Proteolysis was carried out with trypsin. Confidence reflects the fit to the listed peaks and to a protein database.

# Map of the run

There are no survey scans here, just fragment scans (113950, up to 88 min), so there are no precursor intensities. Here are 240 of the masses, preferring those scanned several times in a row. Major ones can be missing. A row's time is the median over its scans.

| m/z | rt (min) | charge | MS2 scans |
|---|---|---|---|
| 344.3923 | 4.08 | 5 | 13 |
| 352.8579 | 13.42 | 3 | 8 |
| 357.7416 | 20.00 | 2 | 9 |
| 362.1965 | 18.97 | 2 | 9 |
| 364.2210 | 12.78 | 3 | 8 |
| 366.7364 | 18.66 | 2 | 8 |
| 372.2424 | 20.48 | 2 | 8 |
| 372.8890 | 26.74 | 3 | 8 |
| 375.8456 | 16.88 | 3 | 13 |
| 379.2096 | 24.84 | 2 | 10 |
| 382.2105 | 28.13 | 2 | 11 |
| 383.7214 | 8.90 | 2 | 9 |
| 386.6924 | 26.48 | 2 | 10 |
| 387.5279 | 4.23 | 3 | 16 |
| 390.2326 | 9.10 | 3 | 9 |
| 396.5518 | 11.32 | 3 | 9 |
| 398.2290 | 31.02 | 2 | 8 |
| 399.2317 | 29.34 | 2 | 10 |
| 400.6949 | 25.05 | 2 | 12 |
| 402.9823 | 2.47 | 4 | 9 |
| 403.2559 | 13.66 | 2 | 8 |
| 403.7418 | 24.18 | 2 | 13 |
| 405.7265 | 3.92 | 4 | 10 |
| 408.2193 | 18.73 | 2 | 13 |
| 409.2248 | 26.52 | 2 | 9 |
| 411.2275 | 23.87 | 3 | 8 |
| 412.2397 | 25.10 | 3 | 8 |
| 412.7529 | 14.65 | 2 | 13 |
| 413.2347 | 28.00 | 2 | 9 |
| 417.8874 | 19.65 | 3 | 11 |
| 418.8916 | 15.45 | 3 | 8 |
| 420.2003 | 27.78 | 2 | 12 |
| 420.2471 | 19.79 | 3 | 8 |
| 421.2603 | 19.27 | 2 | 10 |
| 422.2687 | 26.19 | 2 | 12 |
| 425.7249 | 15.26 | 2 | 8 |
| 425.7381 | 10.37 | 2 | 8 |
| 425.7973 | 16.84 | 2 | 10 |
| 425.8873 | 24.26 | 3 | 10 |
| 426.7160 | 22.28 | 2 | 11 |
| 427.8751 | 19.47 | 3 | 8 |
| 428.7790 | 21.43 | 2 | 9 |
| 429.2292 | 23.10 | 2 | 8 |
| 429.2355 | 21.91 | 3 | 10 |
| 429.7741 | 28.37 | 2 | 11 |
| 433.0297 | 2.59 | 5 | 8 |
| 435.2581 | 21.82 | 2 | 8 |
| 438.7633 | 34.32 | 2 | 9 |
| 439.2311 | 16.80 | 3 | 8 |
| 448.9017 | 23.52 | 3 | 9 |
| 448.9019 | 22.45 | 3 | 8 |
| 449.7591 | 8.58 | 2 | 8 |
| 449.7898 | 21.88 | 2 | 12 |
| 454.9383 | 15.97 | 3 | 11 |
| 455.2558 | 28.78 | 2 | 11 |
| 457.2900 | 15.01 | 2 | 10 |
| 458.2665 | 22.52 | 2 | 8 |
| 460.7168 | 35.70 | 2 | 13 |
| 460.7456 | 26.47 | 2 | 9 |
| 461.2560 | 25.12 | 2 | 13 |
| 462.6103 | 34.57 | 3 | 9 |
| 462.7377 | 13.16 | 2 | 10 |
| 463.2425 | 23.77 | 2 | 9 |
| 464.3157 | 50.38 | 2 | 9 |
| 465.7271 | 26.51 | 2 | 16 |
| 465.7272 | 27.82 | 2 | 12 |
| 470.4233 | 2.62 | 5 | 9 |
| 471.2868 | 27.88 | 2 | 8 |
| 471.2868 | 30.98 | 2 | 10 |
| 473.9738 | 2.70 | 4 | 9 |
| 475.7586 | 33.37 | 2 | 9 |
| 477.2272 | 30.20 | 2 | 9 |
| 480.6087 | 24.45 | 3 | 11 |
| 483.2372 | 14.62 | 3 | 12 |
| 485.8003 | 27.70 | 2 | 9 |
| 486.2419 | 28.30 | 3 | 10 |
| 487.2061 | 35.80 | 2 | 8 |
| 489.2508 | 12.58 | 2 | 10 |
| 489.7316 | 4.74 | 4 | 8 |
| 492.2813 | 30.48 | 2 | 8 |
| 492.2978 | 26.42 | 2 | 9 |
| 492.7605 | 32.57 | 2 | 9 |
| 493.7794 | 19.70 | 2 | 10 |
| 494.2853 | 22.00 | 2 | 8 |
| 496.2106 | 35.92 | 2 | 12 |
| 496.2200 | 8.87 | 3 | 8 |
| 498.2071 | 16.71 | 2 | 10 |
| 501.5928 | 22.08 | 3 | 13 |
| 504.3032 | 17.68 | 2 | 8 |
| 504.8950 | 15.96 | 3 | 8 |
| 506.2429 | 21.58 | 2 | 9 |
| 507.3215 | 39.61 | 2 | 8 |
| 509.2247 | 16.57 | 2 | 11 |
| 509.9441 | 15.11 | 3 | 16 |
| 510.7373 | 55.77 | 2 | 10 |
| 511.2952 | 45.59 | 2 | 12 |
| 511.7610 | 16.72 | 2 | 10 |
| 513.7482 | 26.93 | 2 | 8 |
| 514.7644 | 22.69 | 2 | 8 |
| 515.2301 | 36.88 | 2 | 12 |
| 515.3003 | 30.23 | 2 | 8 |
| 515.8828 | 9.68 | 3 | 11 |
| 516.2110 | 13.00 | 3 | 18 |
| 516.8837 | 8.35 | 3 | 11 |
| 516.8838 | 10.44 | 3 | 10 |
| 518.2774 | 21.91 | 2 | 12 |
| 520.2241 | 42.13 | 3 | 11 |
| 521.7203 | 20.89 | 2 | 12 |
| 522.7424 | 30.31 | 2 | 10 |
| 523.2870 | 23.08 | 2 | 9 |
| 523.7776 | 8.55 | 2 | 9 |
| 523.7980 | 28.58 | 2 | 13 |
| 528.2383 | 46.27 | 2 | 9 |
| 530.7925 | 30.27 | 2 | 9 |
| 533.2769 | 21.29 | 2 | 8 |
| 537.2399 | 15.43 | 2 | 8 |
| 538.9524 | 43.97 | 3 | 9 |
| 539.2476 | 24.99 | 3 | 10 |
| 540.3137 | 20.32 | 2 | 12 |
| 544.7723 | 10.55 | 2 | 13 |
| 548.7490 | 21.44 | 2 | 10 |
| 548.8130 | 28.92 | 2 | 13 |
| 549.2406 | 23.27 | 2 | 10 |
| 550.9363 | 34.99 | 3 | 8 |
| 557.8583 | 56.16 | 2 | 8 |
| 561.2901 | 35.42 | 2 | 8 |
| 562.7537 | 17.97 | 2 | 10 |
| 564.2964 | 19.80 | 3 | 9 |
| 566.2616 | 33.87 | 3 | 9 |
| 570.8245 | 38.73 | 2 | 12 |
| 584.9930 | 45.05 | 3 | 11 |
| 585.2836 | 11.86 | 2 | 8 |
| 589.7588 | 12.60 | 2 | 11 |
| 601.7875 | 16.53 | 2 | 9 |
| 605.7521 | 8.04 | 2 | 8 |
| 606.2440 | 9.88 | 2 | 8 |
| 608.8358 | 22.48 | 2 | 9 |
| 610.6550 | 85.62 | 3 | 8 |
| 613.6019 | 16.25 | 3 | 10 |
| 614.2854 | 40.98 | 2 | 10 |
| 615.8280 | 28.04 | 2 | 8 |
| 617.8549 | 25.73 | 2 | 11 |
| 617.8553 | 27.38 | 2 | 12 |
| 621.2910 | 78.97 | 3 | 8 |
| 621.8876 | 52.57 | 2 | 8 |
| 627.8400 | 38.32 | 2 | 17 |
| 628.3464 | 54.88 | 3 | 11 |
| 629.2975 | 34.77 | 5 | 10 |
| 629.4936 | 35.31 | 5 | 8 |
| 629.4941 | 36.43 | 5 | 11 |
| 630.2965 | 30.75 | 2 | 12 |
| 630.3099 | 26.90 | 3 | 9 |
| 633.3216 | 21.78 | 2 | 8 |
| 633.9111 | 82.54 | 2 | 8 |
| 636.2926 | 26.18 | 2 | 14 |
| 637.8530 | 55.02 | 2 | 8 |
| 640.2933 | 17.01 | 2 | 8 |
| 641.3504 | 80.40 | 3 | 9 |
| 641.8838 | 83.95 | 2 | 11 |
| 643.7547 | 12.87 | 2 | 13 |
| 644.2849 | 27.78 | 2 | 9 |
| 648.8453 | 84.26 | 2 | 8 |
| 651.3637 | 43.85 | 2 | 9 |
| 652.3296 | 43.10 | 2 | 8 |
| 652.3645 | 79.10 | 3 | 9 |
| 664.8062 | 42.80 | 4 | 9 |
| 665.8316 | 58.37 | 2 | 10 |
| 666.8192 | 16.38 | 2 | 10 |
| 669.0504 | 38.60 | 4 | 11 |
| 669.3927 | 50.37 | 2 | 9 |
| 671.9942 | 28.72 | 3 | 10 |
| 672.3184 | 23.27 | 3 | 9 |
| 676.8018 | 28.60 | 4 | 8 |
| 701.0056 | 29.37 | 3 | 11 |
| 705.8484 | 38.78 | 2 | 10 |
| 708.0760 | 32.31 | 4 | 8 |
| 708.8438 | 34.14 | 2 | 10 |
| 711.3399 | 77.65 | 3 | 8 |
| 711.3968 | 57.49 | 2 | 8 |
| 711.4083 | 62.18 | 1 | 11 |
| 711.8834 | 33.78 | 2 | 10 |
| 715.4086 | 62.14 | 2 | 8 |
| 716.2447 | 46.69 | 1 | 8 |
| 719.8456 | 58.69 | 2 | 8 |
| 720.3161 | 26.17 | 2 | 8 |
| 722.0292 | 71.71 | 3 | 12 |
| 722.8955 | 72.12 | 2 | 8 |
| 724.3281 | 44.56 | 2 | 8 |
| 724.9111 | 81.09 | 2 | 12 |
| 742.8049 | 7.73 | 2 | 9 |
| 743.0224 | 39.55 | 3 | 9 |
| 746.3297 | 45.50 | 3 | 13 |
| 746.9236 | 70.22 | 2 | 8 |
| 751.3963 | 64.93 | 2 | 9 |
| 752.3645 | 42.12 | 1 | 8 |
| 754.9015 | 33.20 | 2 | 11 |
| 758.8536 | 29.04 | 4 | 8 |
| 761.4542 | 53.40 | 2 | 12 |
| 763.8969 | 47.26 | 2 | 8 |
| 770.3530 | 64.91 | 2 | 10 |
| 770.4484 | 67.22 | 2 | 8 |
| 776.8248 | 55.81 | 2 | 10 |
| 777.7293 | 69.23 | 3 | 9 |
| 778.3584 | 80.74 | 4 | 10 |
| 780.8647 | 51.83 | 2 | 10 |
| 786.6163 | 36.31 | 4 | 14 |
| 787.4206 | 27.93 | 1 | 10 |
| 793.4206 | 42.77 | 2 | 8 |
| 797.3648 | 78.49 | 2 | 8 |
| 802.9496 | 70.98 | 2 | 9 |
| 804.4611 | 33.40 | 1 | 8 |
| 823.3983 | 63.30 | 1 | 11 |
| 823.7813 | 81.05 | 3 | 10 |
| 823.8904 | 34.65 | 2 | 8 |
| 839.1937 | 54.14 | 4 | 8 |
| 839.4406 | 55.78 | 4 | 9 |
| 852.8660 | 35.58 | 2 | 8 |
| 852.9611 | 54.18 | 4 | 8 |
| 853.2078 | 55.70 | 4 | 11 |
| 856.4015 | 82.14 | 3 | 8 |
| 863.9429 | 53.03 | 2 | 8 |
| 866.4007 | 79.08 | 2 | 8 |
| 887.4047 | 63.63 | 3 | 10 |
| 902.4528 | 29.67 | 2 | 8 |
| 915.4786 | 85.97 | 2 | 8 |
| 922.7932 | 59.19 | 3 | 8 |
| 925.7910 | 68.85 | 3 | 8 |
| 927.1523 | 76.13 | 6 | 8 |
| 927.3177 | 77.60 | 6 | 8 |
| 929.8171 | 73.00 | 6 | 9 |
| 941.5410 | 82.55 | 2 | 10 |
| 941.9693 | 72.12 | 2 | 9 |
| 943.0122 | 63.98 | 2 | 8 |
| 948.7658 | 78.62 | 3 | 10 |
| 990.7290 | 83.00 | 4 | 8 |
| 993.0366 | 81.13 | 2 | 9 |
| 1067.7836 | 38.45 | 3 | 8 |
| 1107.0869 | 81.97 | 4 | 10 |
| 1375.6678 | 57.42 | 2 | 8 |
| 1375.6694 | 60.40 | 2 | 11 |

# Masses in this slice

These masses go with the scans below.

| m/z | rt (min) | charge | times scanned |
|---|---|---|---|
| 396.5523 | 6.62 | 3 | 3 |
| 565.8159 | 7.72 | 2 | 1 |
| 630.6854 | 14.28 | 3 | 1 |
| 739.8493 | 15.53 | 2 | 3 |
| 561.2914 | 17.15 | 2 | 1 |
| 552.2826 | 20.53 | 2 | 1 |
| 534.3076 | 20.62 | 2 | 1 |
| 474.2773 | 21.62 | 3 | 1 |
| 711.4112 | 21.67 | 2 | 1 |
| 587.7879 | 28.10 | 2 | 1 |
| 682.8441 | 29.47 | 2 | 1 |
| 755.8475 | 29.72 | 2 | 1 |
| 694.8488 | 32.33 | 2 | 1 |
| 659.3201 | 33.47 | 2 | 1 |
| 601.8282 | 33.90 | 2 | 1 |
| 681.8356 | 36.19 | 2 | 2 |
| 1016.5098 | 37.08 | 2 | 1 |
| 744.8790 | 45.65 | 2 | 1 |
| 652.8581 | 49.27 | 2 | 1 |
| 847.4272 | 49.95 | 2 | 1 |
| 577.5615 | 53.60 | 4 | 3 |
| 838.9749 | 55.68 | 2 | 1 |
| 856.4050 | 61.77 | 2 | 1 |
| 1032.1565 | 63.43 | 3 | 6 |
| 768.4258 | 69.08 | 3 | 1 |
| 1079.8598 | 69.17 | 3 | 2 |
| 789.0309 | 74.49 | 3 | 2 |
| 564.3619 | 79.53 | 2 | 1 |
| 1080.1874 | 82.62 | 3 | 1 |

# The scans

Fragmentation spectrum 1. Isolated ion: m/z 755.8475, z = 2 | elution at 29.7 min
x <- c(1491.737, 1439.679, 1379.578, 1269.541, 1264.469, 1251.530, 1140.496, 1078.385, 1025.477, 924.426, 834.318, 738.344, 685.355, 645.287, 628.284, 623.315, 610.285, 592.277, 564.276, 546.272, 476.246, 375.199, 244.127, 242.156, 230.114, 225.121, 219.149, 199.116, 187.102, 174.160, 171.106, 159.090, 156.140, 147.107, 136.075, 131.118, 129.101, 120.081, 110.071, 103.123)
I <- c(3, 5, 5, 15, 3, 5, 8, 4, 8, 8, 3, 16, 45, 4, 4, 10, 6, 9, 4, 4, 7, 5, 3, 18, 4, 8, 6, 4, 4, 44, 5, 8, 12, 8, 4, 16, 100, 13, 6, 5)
Plausible peptides:
1. LQEDTWDFTNNK (confidence 0.99)
Assignments: 129.10 y1-18, 738.34 y6, 1269.54 y10, 120.08 imm(F), 623.32 y5, 159.09 imm(W), 1025.48 y8, 1140.50 y9, 924.43 y7, 225.12 b2-17, 476.25 y4, 1251.53 y10-18, 1379.58 y11-18, 375.20 y3, 244.13 y2-17

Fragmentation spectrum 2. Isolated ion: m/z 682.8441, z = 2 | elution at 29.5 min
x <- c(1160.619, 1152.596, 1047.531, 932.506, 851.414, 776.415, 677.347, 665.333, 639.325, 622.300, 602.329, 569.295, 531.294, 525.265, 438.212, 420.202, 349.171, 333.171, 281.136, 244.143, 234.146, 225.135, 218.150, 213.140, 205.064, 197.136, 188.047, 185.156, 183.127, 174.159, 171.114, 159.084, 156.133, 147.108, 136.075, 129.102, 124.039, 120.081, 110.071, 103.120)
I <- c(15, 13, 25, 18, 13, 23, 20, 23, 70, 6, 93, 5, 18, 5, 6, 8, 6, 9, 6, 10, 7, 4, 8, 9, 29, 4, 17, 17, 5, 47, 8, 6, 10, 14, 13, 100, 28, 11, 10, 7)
Plausible peptides:
1. GM[Oxidation]IDGVVSQLDSK (confidence 0.90)
Assignments: 129.10 y1-18, 205.06 b2, 1047.53 y10, 776.42 y7, 677.35 y6, 932.51 y9, 1160.62 y11, 234.15 y2, 349.17 y3, 525.27 b6-64

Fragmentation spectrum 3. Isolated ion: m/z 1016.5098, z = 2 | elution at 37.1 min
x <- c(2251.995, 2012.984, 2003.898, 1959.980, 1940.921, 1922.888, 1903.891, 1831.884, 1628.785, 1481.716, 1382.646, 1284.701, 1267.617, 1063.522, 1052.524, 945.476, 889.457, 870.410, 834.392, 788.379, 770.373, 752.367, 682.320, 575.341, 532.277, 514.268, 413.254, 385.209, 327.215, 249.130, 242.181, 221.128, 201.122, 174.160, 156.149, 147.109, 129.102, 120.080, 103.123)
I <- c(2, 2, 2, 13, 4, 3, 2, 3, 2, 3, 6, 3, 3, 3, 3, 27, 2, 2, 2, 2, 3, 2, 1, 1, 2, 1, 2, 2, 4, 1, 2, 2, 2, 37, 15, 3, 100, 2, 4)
Plausible peptides:
1. VTTTFVDSQYQDAELSVK with an M+1 precursor (confidence 0.90)
Assignments: 129.10 y1-18, 1382.65 y12, 1481.72 y13, 1052.52 y9, 1267.62 y11, 889.46 y8, 120.08 imm(F), 385.21 b4-18, 201.12 b2, 532.28 b5-18, 1628.79 y14, 575.34 y5

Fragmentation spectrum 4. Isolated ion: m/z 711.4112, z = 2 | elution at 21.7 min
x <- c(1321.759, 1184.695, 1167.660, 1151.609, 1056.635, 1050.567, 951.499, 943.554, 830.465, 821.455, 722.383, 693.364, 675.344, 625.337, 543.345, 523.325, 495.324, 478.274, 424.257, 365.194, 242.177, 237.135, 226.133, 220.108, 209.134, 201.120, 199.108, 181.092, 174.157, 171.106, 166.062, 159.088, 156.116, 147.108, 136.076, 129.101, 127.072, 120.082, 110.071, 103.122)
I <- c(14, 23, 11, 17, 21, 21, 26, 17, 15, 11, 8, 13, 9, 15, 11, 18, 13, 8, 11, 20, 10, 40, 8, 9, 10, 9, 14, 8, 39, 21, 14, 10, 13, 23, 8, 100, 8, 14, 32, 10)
Plausible peptides:
1. VHQLLAESPSLVK with an M+1 precursor (confidence 0.99)
Assignments: 237.14 b2, 110.07 imm(H), 1184.70 y11, 1056.64 y10, 365.19 b3, 943.55 y9, 830.47 y8, 1321.76 y12, 543.35 y5, 1167.66 y11-17, 478.27 b4

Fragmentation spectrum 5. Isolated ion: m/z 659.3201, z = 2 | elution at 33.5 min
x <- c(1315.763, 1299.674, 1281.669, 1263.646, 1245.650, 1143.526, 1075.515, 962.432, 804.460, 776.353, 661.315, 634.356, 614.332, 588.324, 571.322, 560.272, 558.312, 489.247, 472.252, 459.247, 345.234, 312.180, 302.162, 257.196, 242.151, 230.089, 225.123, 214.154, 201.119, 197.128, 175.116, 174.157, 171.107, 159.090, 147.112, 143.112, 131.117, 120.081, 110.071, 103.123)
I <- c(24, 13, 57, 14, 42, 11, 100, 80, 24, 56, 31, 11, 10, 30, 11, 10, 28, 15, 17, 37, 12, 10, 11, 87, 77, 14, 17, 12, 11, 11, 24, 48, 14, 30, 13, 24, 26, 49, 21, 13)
Plausible peptides:
1. LEIWDTAGQER (confidence 0.90)
Assignments: 1075.52 y9, 962.43 y8, 776.35 y7, 661.32 y6, 159.09 imm(W), 175.12 y1, 225.12 b2-18, 489.25 y4, 1143.53 b10, 560.27 y5

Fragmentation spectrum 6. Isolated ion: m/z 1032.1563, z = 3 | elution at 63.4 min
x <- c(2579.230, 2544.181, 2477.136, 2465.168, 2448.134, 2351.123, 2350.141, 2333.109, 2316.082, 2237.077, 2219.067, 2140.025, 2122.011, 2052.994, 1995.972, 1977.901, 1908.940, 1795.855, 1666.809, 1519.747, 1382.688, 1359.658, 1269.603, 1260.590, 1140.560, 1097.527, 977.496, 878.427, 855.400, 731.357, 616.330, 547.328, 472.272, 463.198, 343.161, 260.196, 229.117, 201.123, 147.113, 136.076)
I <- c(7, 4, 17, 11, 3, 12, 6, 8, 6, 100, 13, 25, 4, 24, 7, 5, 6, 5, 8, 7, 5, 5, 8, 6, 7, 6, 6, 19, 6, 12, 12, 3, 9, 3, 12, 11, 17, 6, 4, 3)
Plausible peptides: unassigned

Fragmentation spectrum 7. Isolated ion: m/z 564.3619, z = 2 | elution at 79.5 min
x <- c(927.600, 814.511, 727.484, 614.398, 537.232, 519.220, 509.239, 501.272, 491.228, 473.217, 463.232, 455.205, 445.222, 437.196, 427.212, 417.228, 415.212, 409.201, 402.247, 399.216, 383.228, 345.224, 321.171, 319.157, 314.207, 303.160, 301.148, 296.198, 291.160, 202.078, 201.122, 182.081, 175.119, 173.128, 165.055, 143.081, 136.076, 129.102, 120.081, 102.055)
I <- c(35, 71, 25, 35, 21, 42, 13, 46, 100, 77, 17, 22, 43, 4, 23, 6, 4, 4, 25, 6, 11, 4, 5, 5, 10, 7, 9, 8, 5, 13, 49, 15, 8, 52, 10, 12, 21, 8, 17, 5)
Plausible peptides:
1. SLLSLLVGVAR (confidence 0.99)
Assignments: 814.51 y8, 173.13 a2, 201.12 b2, 927.60 y9, 614.40 y6, 727.48 y7, 402.25 y4, 383.23 b4-18, 314.21 b3, 175.12 y1, 296.20 b3-18, 345.22 y3

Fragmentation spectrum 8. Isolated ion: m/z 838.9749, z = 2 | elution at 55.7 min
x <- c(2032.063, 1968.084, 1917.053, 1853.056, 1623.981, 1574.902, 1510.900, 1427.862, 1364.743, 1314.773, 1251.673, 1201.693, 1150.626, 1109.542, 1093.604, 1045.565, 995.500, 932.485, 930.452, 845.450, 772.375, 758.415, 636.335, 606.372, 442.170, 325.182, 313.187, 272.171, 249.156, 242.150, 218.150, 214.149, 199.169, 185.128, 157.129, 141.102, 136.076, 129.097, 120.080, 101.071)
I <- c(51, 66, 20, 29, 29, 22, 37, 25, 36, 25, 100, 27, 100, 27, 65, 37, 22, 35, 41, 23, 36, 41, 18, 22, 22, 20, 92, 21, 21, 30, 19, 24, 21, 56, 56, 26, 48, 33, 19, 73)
Plausible peptides:
1. ALQITGPYNIQFIAK (confidence 0.99)
Assignments: 1251.67 y11, 1150.63 y10, 313.19 b3, 101.07 imm(Q), 1093.60 y9, 185.13 b2, 136.08 imm(Y), 218.15 y2, 120.08 imm(F)

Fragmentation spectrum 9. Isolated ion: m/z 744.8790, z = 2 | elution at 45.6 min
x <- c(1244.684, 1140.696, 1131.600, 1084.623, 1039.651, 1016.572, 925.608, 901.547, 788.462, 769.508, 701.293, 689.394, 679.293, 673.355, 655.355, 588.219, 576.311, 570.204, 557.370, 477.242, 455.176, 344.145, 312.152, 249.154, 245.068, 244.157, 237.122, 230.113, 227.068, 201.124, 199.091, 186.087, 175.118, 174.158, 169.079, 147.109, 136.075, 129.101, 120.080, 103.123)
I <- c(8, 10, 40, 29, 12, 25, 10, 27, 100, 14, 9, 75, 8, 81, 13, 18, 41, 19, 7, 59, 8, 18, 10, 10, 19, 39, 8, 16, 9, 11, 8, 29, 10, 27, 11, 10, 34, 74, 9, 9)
Plausible peptides:
1. EDIDDIVLVGGSTR (confidence 0.99)
Assignments: 788.46 y8, 689.39 y7, 477.24 y5, 576.31 y6, 1131.60 y11, 901.55 y9, 1016.57 y10, 570.20 b5-18, 588.22 b5, 344.15 internal DID, 175.12 y1, 701.29 b6, 227.07 b2-18, 1244.68 y12, 455.18 b4-18
Likely interfering peptide: ANYTNGVLVLTVPK (2+), giving 186.09 b2, 557.37 y5, 925.61 y9, 1039.65 y10, 1140.70 y11

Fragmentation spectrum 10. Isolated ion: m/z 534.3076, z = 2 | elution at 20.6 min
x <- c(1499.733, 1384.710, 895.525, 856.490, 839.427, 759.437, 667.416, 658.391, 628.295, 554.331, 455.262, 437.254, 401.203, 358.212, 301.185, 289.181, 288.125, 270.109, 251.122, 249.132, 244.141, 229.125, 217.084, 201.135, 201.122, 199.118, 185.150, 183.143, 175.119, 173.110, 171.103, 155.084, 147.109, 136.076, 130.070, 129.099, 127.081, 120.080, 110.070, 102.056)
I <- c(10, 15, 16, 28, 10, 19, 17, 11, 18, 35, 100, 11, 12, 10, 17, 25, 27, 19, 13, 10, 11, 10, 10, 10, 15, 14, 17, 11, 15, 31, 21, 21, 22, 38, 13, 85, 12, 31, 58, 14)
Plausible peptides:
1. ATDLIVPGPGK (confidence 0.99)
Assignments: 455.26 y5, 554.33 y6, 155.08 b2-18, 270.11 b3-18, 301.19 y3, 667.42 y7, 895.53 y9, 401.20 b4, 358.21 y4

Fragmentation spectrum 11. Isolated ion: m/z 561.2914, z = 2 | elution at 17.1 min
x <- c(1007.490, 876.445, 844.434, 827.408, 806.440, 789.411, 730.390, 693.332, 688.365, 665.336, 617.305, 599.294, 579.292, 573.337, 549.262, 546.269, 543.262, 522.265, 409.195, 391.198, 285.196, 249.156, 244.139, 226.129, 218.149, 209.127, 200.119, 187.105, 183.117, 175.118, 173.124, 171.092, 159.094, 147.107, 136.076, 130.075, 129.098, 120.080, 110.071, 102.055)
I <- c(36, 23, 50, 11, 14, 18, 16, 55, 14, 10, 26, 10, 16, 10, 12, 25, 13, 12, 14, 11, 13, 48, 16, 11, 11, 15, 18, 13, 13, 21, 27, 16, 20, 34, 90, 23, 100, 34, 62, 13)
Plausible peptides:
1. IYNLAHFDK with an M+1 precursor (confidence 0.99)
Assignments: 136.08 imm(Y), 110.07 imm(H), 844.43 y7, 1007.49 y8, 120.08 imm(F), 617.31 y5, 546.27 y4, 730.39 y6, 827.41 y7-17, 391.20 b3, 599.29 y5-18

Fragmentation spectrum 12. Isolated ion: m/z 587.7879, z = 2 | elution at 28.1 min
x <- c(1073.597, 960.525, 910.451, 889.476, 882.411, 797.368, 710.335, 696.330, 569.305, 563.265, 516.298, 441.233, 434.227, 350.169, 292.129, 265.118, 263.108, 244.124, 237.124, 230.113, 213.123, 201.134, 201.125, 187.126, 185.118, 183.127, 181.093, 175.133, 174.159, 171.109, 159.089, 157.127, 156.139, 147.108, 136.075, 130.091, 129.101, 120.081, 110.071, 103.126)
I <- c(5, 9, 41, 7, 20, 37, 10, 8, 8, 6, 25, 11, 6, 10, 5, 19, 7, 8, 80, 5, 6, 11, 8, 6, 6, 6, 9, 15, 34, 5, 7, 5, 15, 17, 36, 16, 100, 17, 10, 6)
Plausible peptides:
1. TYLSFEDATK (confidence 0.99)
Assignments: 129.10 y1-18, 237.12 a2, 910.45 y8, 797.37 y7, 136.08 imm(Y), 265.12 b2, 120.08 imm(F), 710.34 y6, 434.23 y4, 563.27 y5

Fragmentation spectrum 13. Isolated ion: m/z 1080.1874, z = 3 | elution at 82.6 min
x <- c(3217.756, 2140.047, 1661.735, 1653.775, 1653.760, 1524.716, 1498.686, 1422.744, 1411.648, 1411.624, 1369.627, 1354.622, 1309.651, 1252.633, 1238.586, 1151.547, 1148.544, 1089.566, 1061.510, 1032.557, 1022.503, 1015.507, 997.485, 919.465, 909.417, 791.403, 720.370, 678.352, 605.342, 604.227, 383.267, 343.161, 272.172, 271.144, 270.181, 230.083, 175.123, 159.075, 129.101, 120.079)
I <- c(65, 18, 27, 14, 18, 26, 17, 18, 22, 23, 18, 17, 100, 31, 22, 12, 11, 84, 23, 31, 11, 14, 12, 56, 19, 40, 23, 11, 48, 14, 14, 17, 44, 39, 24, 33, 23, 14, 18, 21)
Plausible peptides:
1. NN[Deamidated]LYSTFHTFQGIEYLGYGIQADGYIPR (confidence 0.50)
2. N[Deamidated]NLYSTFHTFQGIEYLGYGIQADGYIPR (confidence 0.45)
These differ only in where the modification sits.
Assignments (top candidate): 1309.65 y12, 1089.57 y10, 919.47 y8, 605.34 y5, 272.17 y2, 791.40 y7, 1032.56 y9, 1252.63 y11, 1524.72 b13, 1411.62 b12, 720.37 y6, 120.08 imm(F), 1422.74 y13, 1653.76 b14, 1354.62 b11, 343.16 b3, 1015.51 y9-17, 1151.55 b20-18(2+)

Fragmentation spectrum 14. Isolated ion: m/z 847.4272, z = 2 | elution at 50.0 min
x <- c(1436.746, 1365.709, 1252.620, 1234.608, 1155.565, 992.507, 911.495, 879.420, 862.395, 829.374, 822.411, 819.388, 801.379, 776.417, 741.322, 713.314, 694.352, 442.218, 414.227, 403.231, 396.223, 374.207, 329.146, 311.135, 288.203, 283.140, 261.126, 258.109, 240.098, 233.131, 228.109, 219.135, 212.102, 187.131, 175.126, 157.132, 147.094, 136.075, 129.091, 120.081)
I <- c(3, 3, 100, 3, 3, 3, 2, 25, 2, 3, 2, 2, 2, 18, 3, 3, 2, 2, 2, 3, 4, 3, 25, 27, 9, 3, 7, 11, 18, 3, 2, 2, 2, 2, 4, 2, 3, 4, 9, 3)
Plausible peptides:
1. EQAIPYIPTYDDLR (confidence 0.99)
Assignments: 1252.62 y10, 311.14 b3-18, 329.15 b3, 879.42 y7, 240.10 b2-18, 258.11 b2, 288.20 y2, 261.13 internal PY, 136.08 imm(Y), 992.51 y8, 1436.75 y12, 1155.57 y9, 1365.71 y11, 403.23 y3, 1234.61 y10-18, 374.21 internal IPY, 233.13 internal PY-28, 862.40 y7-17

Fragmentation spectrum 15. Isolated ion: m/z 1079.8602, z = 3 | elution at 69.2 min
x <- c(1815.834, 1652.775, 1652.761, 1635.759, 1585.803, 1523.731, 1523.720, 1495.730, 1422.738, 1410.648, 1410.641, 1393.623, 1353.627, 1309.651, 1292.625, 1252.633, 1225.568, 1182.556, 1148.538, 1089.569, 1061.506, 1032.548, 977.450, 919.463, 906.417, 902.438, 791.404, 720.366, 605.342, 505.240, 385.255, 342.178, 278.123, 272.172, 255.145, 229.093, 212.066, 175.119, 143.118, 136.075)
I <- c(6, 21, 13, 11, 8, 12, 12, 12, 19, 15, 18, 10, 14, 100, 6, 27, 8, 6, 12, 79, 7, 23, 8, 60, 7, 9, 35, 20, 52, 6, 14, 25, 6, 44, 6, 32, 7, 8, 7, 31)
Plausible peptides:
1. NNLYSTFHTFQGIEYLGYGIQADGYIPR (confidence 0.99)
Assignments: 1309.65 y12, 1089.57 y10, 919.46 y8, 605.34 y5, 272.17 y2, 791.40 y7, 229.09 b2, 136.08 imm(Y), 1252.63 y11, 342.18 b3, 1032.55 y9, 1652.78 b14, 720.37 y6, 1422.74 y13, 1410.64 b12, 1353.63 b11, 385.26 y3, 1523.72 b27-17(2+), 1523.73 b13, 1495.73 a13, 1635.76 b14-17, 1393.62 b12-17, 902.44 y8-17, 1585.80 y14, 175.12 y1, 1225.57 b10, 977.45 b8, 212.07 b2-17, 1292.63 y12-17, 255.15 y2-17, 1815.83 b15, 505.24 b4

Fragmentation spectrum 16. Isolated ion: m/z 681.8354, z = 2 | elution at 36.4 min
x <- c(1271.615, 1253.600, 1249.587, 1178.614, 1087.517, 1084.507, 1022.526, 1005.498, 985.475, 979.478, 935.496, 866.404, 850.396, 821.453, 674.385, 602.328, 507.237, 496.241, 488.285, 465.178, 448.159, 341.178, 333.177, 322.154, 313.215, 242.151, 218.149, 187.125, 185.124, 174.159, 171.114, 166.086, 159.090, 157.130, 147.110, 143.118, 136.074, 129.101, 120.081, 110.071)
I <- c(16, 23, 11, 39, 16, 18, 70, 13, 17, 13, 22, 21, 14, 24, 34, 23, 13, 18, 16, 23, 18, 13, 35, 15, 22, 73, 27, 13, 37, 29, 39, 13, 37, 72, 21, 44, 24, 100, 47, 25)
Plausible peptides:
1. IPDGKPENQFAF (confidence 0.55)
Assignments: 120.08 imm(F), 166.09 y1, 979.48 b9, 1249.59 y11

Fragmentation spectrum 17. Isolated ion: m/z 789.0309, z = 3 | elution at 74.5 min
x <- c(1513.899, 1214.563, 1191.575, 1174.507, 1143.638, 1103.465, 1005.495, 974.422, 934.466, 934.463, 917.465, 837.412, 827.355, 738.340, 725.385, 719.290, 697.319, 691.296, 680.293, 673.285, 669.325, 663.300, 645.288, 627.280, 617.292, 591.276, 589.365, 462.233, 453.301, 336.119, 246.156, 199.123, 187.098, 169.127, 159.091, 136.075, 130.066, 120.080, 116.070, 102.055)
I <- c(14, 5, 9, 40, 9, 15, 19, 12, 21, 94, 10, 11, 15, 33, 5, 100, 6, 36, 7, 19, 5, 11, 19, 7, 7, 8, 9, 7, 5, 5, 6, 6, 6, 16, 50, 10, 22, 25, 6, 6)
Plausible peptides:
1. KGTDYDFFEAWAPVFESEAR (confidence 0.99)
Assignments: 934.46 y8, 159.09 imm(W), 1174.51 b10, 738.34 y6, 120.08 imm(F), 1005.50 y9, 1103.47 b9, 827.36 b7, 974.42 b8, 837.41 y7, 136.08 imm(Y), 1191.58 y10, 591.28 y5, 462.23 y4, 680.29 b6, 246.16 y2, 102.06 imm(E)

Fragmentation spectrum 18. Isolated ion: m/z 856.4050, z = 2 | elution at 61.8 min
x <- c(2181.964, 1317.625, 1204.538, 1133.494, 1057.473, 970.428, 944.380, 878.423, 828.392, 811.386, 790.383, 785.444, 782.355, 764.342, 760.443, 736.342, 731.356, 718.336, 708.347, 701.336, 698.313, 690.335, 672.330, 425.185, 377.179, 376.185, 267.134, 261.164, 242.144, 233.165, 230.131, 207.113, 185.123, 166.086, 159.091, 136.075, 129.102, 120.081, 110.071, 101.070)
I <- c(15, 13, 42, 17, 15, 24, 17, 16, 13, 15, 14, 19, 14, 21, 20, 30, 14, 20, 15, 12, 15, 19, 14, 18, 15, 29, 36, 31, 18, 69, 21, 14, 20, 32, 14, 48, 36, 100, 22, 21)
Plausible peptides:
1. FLDMGKDYYALQTF (confidence 0.99)
Assignments: 120.08 imm(F), 233.17 a2, 136.08 imm(Y), 1204.54 b10, 267.13 y2, 166.09 y1, 261.16 b2, 376.19 b3, 970.43 b8, 101.07 imm(Q), 1133.49 b9, 377.18 y3-18, 1317.63 b11

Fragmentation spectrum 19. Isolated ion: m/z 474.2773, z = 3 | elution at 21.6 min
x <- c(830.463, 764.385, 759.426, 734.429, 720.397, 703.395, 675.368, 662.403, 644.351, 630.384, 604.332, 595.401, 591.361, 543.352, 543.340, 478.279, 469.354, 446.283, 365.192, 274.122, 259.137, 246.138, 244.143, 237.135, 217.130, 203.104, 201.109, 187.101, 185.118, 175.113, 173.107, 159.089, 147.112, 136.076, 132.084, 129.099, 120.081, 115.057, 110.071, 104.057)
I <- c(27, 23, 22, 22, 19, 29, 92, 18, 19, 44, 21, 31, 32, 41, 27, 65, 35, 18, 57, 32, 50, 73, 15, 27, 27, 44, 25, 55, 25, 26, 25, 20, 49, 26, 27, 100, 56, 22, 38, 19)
Plausible peptides:
1. VHQLLAESPSLVK (confidence 0.99)
Assignments: 478.28 b4, 365.19 b3, 147.11 y1, 630.38 y6, 543.35 y5, 110.07 imm(H), 591.36 b5, 830.46 y8, 237.14 b2, 759.43 y7, 662.40 b6

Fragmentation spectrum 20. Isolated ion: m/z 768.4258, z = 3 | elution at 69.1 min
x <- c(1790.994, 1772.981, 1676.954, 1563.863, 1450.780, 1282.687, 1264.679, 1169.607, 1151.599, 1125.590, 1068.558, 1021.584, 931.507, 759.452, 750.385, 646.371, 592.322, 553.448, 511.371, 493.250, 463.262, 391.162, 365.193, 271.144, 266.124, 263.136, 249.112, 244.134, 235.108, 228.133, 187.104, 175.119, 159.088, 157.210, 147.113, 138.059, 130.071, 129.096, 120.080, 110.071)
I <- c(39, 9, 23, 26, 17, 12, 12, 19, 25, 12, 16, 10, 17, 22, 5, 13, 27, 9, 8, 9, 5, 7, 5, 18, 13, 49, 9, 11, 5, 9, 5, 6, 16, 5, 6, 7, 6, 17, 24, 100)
Plausible peptides:
1. HQNLVPLEHTLPALLNHLPF (confidence 0.99)
Assignments: 110.07 imm(H), 263.14 y2, 1790.99 b16, 592.32 b5, 1563.86 b14, 1151.60 b10-18, 120.08 imm(F), 1676.95 b15, 1169.61 b10, 1450.78 b13, 931.51 b8, 1068.56 b9, 266.12 b2, 646.37 internal PALLNH, 1282.69 b11, 1264.68 b11-18, 1021.58 y9, 1772.98 b16-18, 493.25 b4, 228.13 internal NL, 365.19 internal LNH

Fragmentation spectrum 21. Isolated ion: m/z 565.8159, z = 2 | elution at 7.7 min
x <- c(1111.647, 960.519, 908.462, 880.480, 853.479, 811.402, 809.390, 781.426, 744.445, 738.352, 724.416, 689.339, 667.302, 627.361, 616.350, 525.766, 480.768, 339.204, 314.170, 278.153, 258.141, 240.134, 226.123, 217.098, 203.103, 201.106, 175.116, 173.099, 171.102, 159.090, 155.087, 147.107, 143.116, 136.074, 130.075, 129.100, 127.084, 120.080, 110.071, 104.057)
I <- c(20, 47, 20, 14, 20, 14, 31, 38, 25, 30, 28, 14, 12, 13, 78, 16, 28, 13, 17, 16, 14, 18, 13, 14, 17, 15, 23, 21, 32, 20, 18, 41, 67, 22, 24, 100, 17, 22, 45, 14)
Plausible peptides:
1. GLSEKPAGLMK (confidence 0.99)
Assignments: 616.35 y6, 143.12 a2, 960.52 y9, 480.77 y9(2+), 744.45 y7, 853.48 b9, 240.13 b3-18, 278.15 y2, 339.20 internal PAGL

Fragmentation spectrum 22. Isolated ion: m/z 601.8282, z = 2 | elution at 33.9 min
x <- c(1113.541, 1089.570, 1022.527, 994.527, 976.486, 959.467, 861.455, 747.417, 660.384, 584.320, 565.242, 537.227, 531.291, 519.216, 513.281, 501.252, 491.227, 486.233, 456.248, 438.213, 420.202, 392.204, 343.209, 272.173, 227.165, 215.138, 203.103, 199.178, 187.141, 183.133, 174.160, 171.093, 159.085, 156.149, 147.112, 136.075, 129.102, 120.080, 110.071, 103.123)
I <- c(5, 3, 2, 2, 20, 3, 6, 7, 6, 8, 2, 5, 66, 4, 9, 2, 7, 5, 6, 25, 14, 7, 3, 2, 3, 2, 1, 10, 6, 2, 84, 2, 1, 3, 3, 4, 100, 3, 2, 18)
Plausible peptides:
1. LLN[Deamidated]NSGFIAPR (confidence 0.90)
Assignments: 976.49 y9, 199.18 a2, 747.42 y7, 861.46 y8, 456.25 b4, 660.38 y6, 959.47 y9-17, 343.21 y3, 120.08 imm(F), 1089.57 y10, 272.17 y2

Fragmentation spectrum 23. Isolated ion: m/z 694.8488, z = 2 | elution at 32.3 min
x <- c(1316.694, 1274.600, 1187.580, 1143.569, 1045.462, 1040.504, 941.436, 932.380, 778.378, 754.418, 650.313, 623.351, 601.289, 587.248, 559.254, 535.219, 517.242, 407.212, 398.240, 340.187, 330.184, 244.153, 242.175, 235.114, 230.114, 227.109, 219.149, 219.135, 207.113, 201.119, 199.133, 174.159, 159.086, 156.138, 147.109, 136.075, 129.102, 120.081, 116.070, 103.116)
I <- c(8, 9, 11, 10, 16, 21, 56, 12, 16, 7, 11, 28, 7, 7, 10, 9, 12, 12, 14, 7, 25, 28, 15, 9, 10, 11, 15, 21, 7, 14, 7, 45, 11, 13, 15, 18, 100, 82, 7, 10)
Plausible peptides:
1. LSFVYQNEYPK with an M+1 precursor (confidence 0.99)
Assignments: 129.10 y1-18, 120.08 imm(F), 941.44 y7, 330.18 b3-18, 1040.50 y8, 136.08 imm(Y), 778.38 y6, 650.31 y5, 1187.58 y9, 1274.60 y10

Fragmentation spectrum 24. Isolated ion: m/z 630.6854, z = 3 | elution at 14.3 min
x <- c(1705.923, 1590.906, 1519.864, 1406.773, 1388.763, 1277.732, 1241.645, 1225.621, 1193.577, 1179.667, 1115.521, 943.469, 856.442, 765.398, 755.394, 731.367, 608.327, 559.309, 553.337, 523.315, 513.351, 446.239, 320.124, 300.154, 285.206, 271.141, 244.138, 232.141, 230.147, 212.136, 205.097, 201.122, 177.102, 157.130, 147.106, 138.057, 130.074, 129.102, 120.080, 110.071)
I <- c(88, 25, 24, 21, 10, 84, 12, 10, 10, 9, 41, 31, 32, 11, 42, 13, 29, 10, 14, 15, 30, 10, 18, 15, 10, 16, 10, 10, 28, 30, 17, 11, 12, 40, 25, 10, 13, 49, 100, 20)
Plausible peptides:
1. AIDAIEPPTRPTDKPLR (confidence 0.75)
Assignments: 1705.92 y15, 1277.73 y11, 513.35 y4, 1590.91 y14, 1519.86 y13, 1406.77 y12, 300.15 b3, 1388.76 y12-18

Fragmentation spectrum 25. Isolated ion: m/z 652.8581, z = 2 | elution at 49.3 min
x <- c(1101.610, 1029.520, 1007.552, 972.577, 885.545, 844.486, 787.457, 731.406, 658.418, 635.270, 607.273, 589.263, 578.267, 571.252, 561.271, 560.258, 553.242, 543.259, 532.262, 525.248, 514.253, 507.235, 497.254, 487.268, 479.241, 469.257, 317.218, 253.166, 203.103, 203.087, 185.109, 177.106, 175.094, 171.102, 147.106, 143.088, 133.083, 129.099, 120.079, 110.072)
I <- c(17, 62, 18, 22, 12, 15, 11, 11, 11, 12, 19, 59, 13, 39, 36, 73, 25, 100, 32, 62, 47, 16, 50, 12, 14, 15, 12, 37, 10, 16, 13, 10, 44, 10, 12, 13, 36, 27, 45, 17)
Plausible peptides:
1. AMESGAVDLILGK with an M+1 precursor (confidence 0.70)
Assignments: 972.58 y10, 1101.61 y11, 203.09 b2, 885.55 y9, 317.22 y3, 658.42 y6

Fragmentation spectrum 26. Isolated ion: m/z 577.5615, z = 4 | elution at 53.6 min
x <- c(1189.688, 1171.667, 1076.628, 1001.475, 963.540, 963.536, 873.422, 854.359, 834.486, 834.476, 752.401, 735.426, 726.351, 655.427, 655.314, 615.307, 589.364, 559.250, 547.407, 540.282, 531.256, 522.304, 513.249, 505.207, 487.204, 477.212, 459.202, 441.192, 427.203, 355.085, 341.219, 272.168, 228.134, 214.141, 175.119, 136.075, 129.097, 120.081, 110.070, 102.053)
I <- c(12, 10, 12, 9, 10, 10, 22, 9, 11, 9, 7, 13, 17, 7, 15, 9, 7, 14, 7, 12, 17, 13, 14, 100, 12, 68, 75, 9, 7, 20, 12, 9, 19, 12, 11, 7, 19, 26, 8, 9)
Plausible peptides:
1. QLLPIYHQITVQFADLHDR (confidence 0.90)
Assignments: 120.08 imm(F), 873.42 y7, 726.35 y6, 655.31 y5, 540.28 y4, 175.12 y1, 1001.48 y8, 110.07 imm(H), 427.20 y3, 136.08 imm(Y)

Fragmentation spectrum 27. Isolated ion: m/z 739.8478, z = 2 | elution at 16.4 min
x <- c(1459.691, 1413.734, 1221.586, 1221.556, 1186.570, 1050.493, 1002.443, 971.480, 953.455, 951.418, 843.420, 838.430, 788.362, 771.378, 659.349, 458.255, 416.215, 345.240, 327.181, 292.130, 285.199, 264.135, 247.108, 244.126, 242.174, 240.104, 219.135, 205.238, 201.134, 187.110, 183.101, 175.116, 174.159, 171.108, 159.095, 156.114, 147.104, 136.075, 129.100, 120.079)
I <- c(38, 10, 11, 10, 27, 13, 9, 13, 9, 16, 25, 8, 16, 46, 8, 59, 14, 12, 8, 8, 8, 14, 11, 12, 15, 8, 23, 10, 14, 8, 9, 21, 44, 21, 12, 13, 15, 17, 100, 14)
Plausible peptides: unidentified

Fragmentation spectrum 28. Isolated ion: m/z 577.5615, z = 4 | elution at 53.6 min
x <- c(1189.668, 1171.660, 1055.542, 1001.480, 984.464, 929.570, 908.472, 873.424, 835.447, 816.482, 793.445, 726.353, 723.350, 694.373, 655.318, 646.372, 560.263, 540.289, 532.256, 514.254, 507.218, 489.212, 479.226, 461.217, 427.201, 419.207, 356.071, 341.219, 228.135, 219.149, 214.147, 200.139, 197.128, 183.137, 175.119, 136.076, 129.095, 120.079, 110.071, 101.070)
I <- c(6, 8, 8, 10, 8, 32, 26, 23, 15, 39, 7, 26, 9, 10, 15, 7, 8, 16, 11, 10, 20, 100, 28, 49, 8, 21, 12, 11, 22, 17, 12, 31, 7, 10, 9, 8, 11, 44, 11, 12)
Same precursor as scan 26 and at about the same time. Shared peaks include scan 26's y1, y3, y4, y5, y6, y7 and y8.
Plausible peptides:
1. QLLPIYHQITVQFADLHDR (confidence 0.90)
Assignments: 120.08 imm(F), 726.35 y6, 873.42 y7, 540.29 y4, 655.32 y5, 101.07 a1, 110.07 imm(H), 1001.48 y8, 175.12 y1, 427.20 y3, 984.46 y8-17, 136.08 imm(Y), 1189.67 b10-18

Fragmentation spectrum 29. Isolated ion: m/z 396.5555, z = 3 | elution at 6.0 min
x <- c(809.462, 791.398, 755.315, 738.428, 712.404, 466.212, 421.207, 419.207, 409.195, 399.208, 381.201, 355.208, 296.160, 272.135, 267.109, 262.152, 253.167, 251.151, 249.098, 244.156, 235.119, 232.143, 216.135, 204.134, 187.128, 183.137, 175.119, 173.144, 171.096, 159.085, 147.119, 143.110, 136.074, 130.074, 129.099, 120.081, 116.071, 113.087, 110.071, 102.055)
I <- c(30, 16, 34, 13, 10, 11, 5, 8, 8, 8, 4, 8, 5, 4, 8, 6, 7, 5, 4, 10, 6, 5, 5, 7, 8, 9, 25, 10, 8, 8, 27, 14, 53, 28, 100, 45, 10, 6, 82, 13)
Plausible peptides:
1. YSKPSLLHSR (confidence 0.80)
Assignments: 110.07 imm(H), 136.07 imm(Y), 809.46 y7, 175.12 y1, 712.40 y6, 399.21 y3, 262.15 y2, 381.20 y3-18

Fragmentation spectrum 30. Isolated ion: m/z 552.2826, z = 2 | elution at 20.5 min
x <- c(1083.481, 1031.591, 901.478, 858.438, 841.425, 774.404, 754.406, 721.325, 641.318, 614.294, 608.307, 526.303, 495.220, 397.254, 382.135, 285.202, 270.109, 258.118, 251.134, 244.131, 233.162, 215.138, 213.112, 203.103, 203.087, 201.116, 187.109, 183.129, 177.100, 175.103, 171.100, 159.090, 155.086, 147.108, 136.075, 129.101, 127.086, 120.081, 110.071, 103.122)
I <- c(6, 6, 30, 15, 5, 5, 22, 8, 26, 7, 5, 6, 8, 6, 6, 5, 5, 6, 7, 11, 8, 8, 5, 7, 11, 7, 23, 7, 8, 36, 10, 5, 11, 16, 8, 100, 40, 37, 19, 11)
Plausible peptides:
1. AMFIDEHLK (confidence 0.99)
Assignments: 129.10 y1-18, 120.08 imm(F), 901.48 y7, 641.32 y5, 754.41 y6, 110.07 imm(H), 203.09 b2, 495.22 internal IDEH, 397.25 y3, 382.14 internal DEH, 526.30 y4

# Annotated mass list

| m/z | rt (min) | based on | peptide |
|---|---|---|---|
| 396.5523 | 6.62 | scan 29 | YSKPSLLHSR (uncertain) |
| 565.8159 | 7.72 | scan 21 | GLSEKPAGLMK |
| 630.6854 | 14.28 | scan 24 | AIDAIEPPTRPTDKPLR (uncertain) |
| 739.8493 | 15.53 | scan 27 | unassigned |
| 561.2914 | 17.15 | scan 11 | IYNLAHFDK with an M+1 precursor |
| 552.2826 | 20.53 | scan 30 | AMFIDEHLK |
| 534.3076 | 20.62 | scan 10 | ATDLIVPGPGK |
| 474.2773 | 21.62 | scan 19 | VHQLLAESPSLVK |
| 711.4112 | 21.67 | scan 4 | VHQLLAESPSLVK with an M+1 precursor |
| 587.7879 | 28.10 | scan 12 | TYLSFEDATK |
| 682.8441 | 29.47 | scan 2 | GM[Oxidation]IDGVVSQLDSK |
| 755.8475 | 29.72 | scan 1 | LQEDTWDFTNNK |
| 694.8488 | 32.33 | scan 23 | LSFVYQNEYPK with an M+1 precursor |
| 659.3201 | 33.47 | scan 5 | LEIWDTAGQER |
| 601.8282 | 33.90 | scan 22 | LLN[Deamidated]NSGFIAPR |
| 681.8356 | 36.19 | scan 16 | IPDGKPENQFAF (uncertain) |
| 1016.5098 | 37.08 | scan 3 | VTTTFVDSQYQDAELSVK with an M+1 precursor |
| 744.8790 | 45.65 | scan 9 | EDIDDIVLVGGSTR |
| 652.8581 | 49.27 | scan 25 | AMESGAVDLILGK with an M+1 precursor (uncertain) |
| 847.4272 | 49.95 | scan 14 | EQAIPYIPTYDDLR |
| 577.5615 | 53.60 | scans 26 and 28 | QLLPIYHQITVQFADLHDR |
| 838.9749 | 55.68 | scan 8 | ALQITGPYNIQFIAK |
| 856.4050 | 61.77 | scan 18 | FLDMGKDYYALQTF |
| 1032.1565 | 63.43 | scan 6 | unassigned |
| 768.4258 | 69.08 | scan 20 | HQNLVPLEHTLPALLNHLPF |
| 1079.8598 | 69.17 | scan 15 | NNLYSTFHTFQGIEYLGYGIQADGYIPR |
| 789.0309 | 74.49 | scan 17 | KGTDYDFFEAWAPVFESEAR |
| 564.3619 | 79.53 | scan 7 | SLLSLLVGVAR |
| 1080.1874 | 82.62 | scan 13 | NN[Deamidated]LYSTFHTFQGIEYLGYGIQADGYIPR (site uncertain) |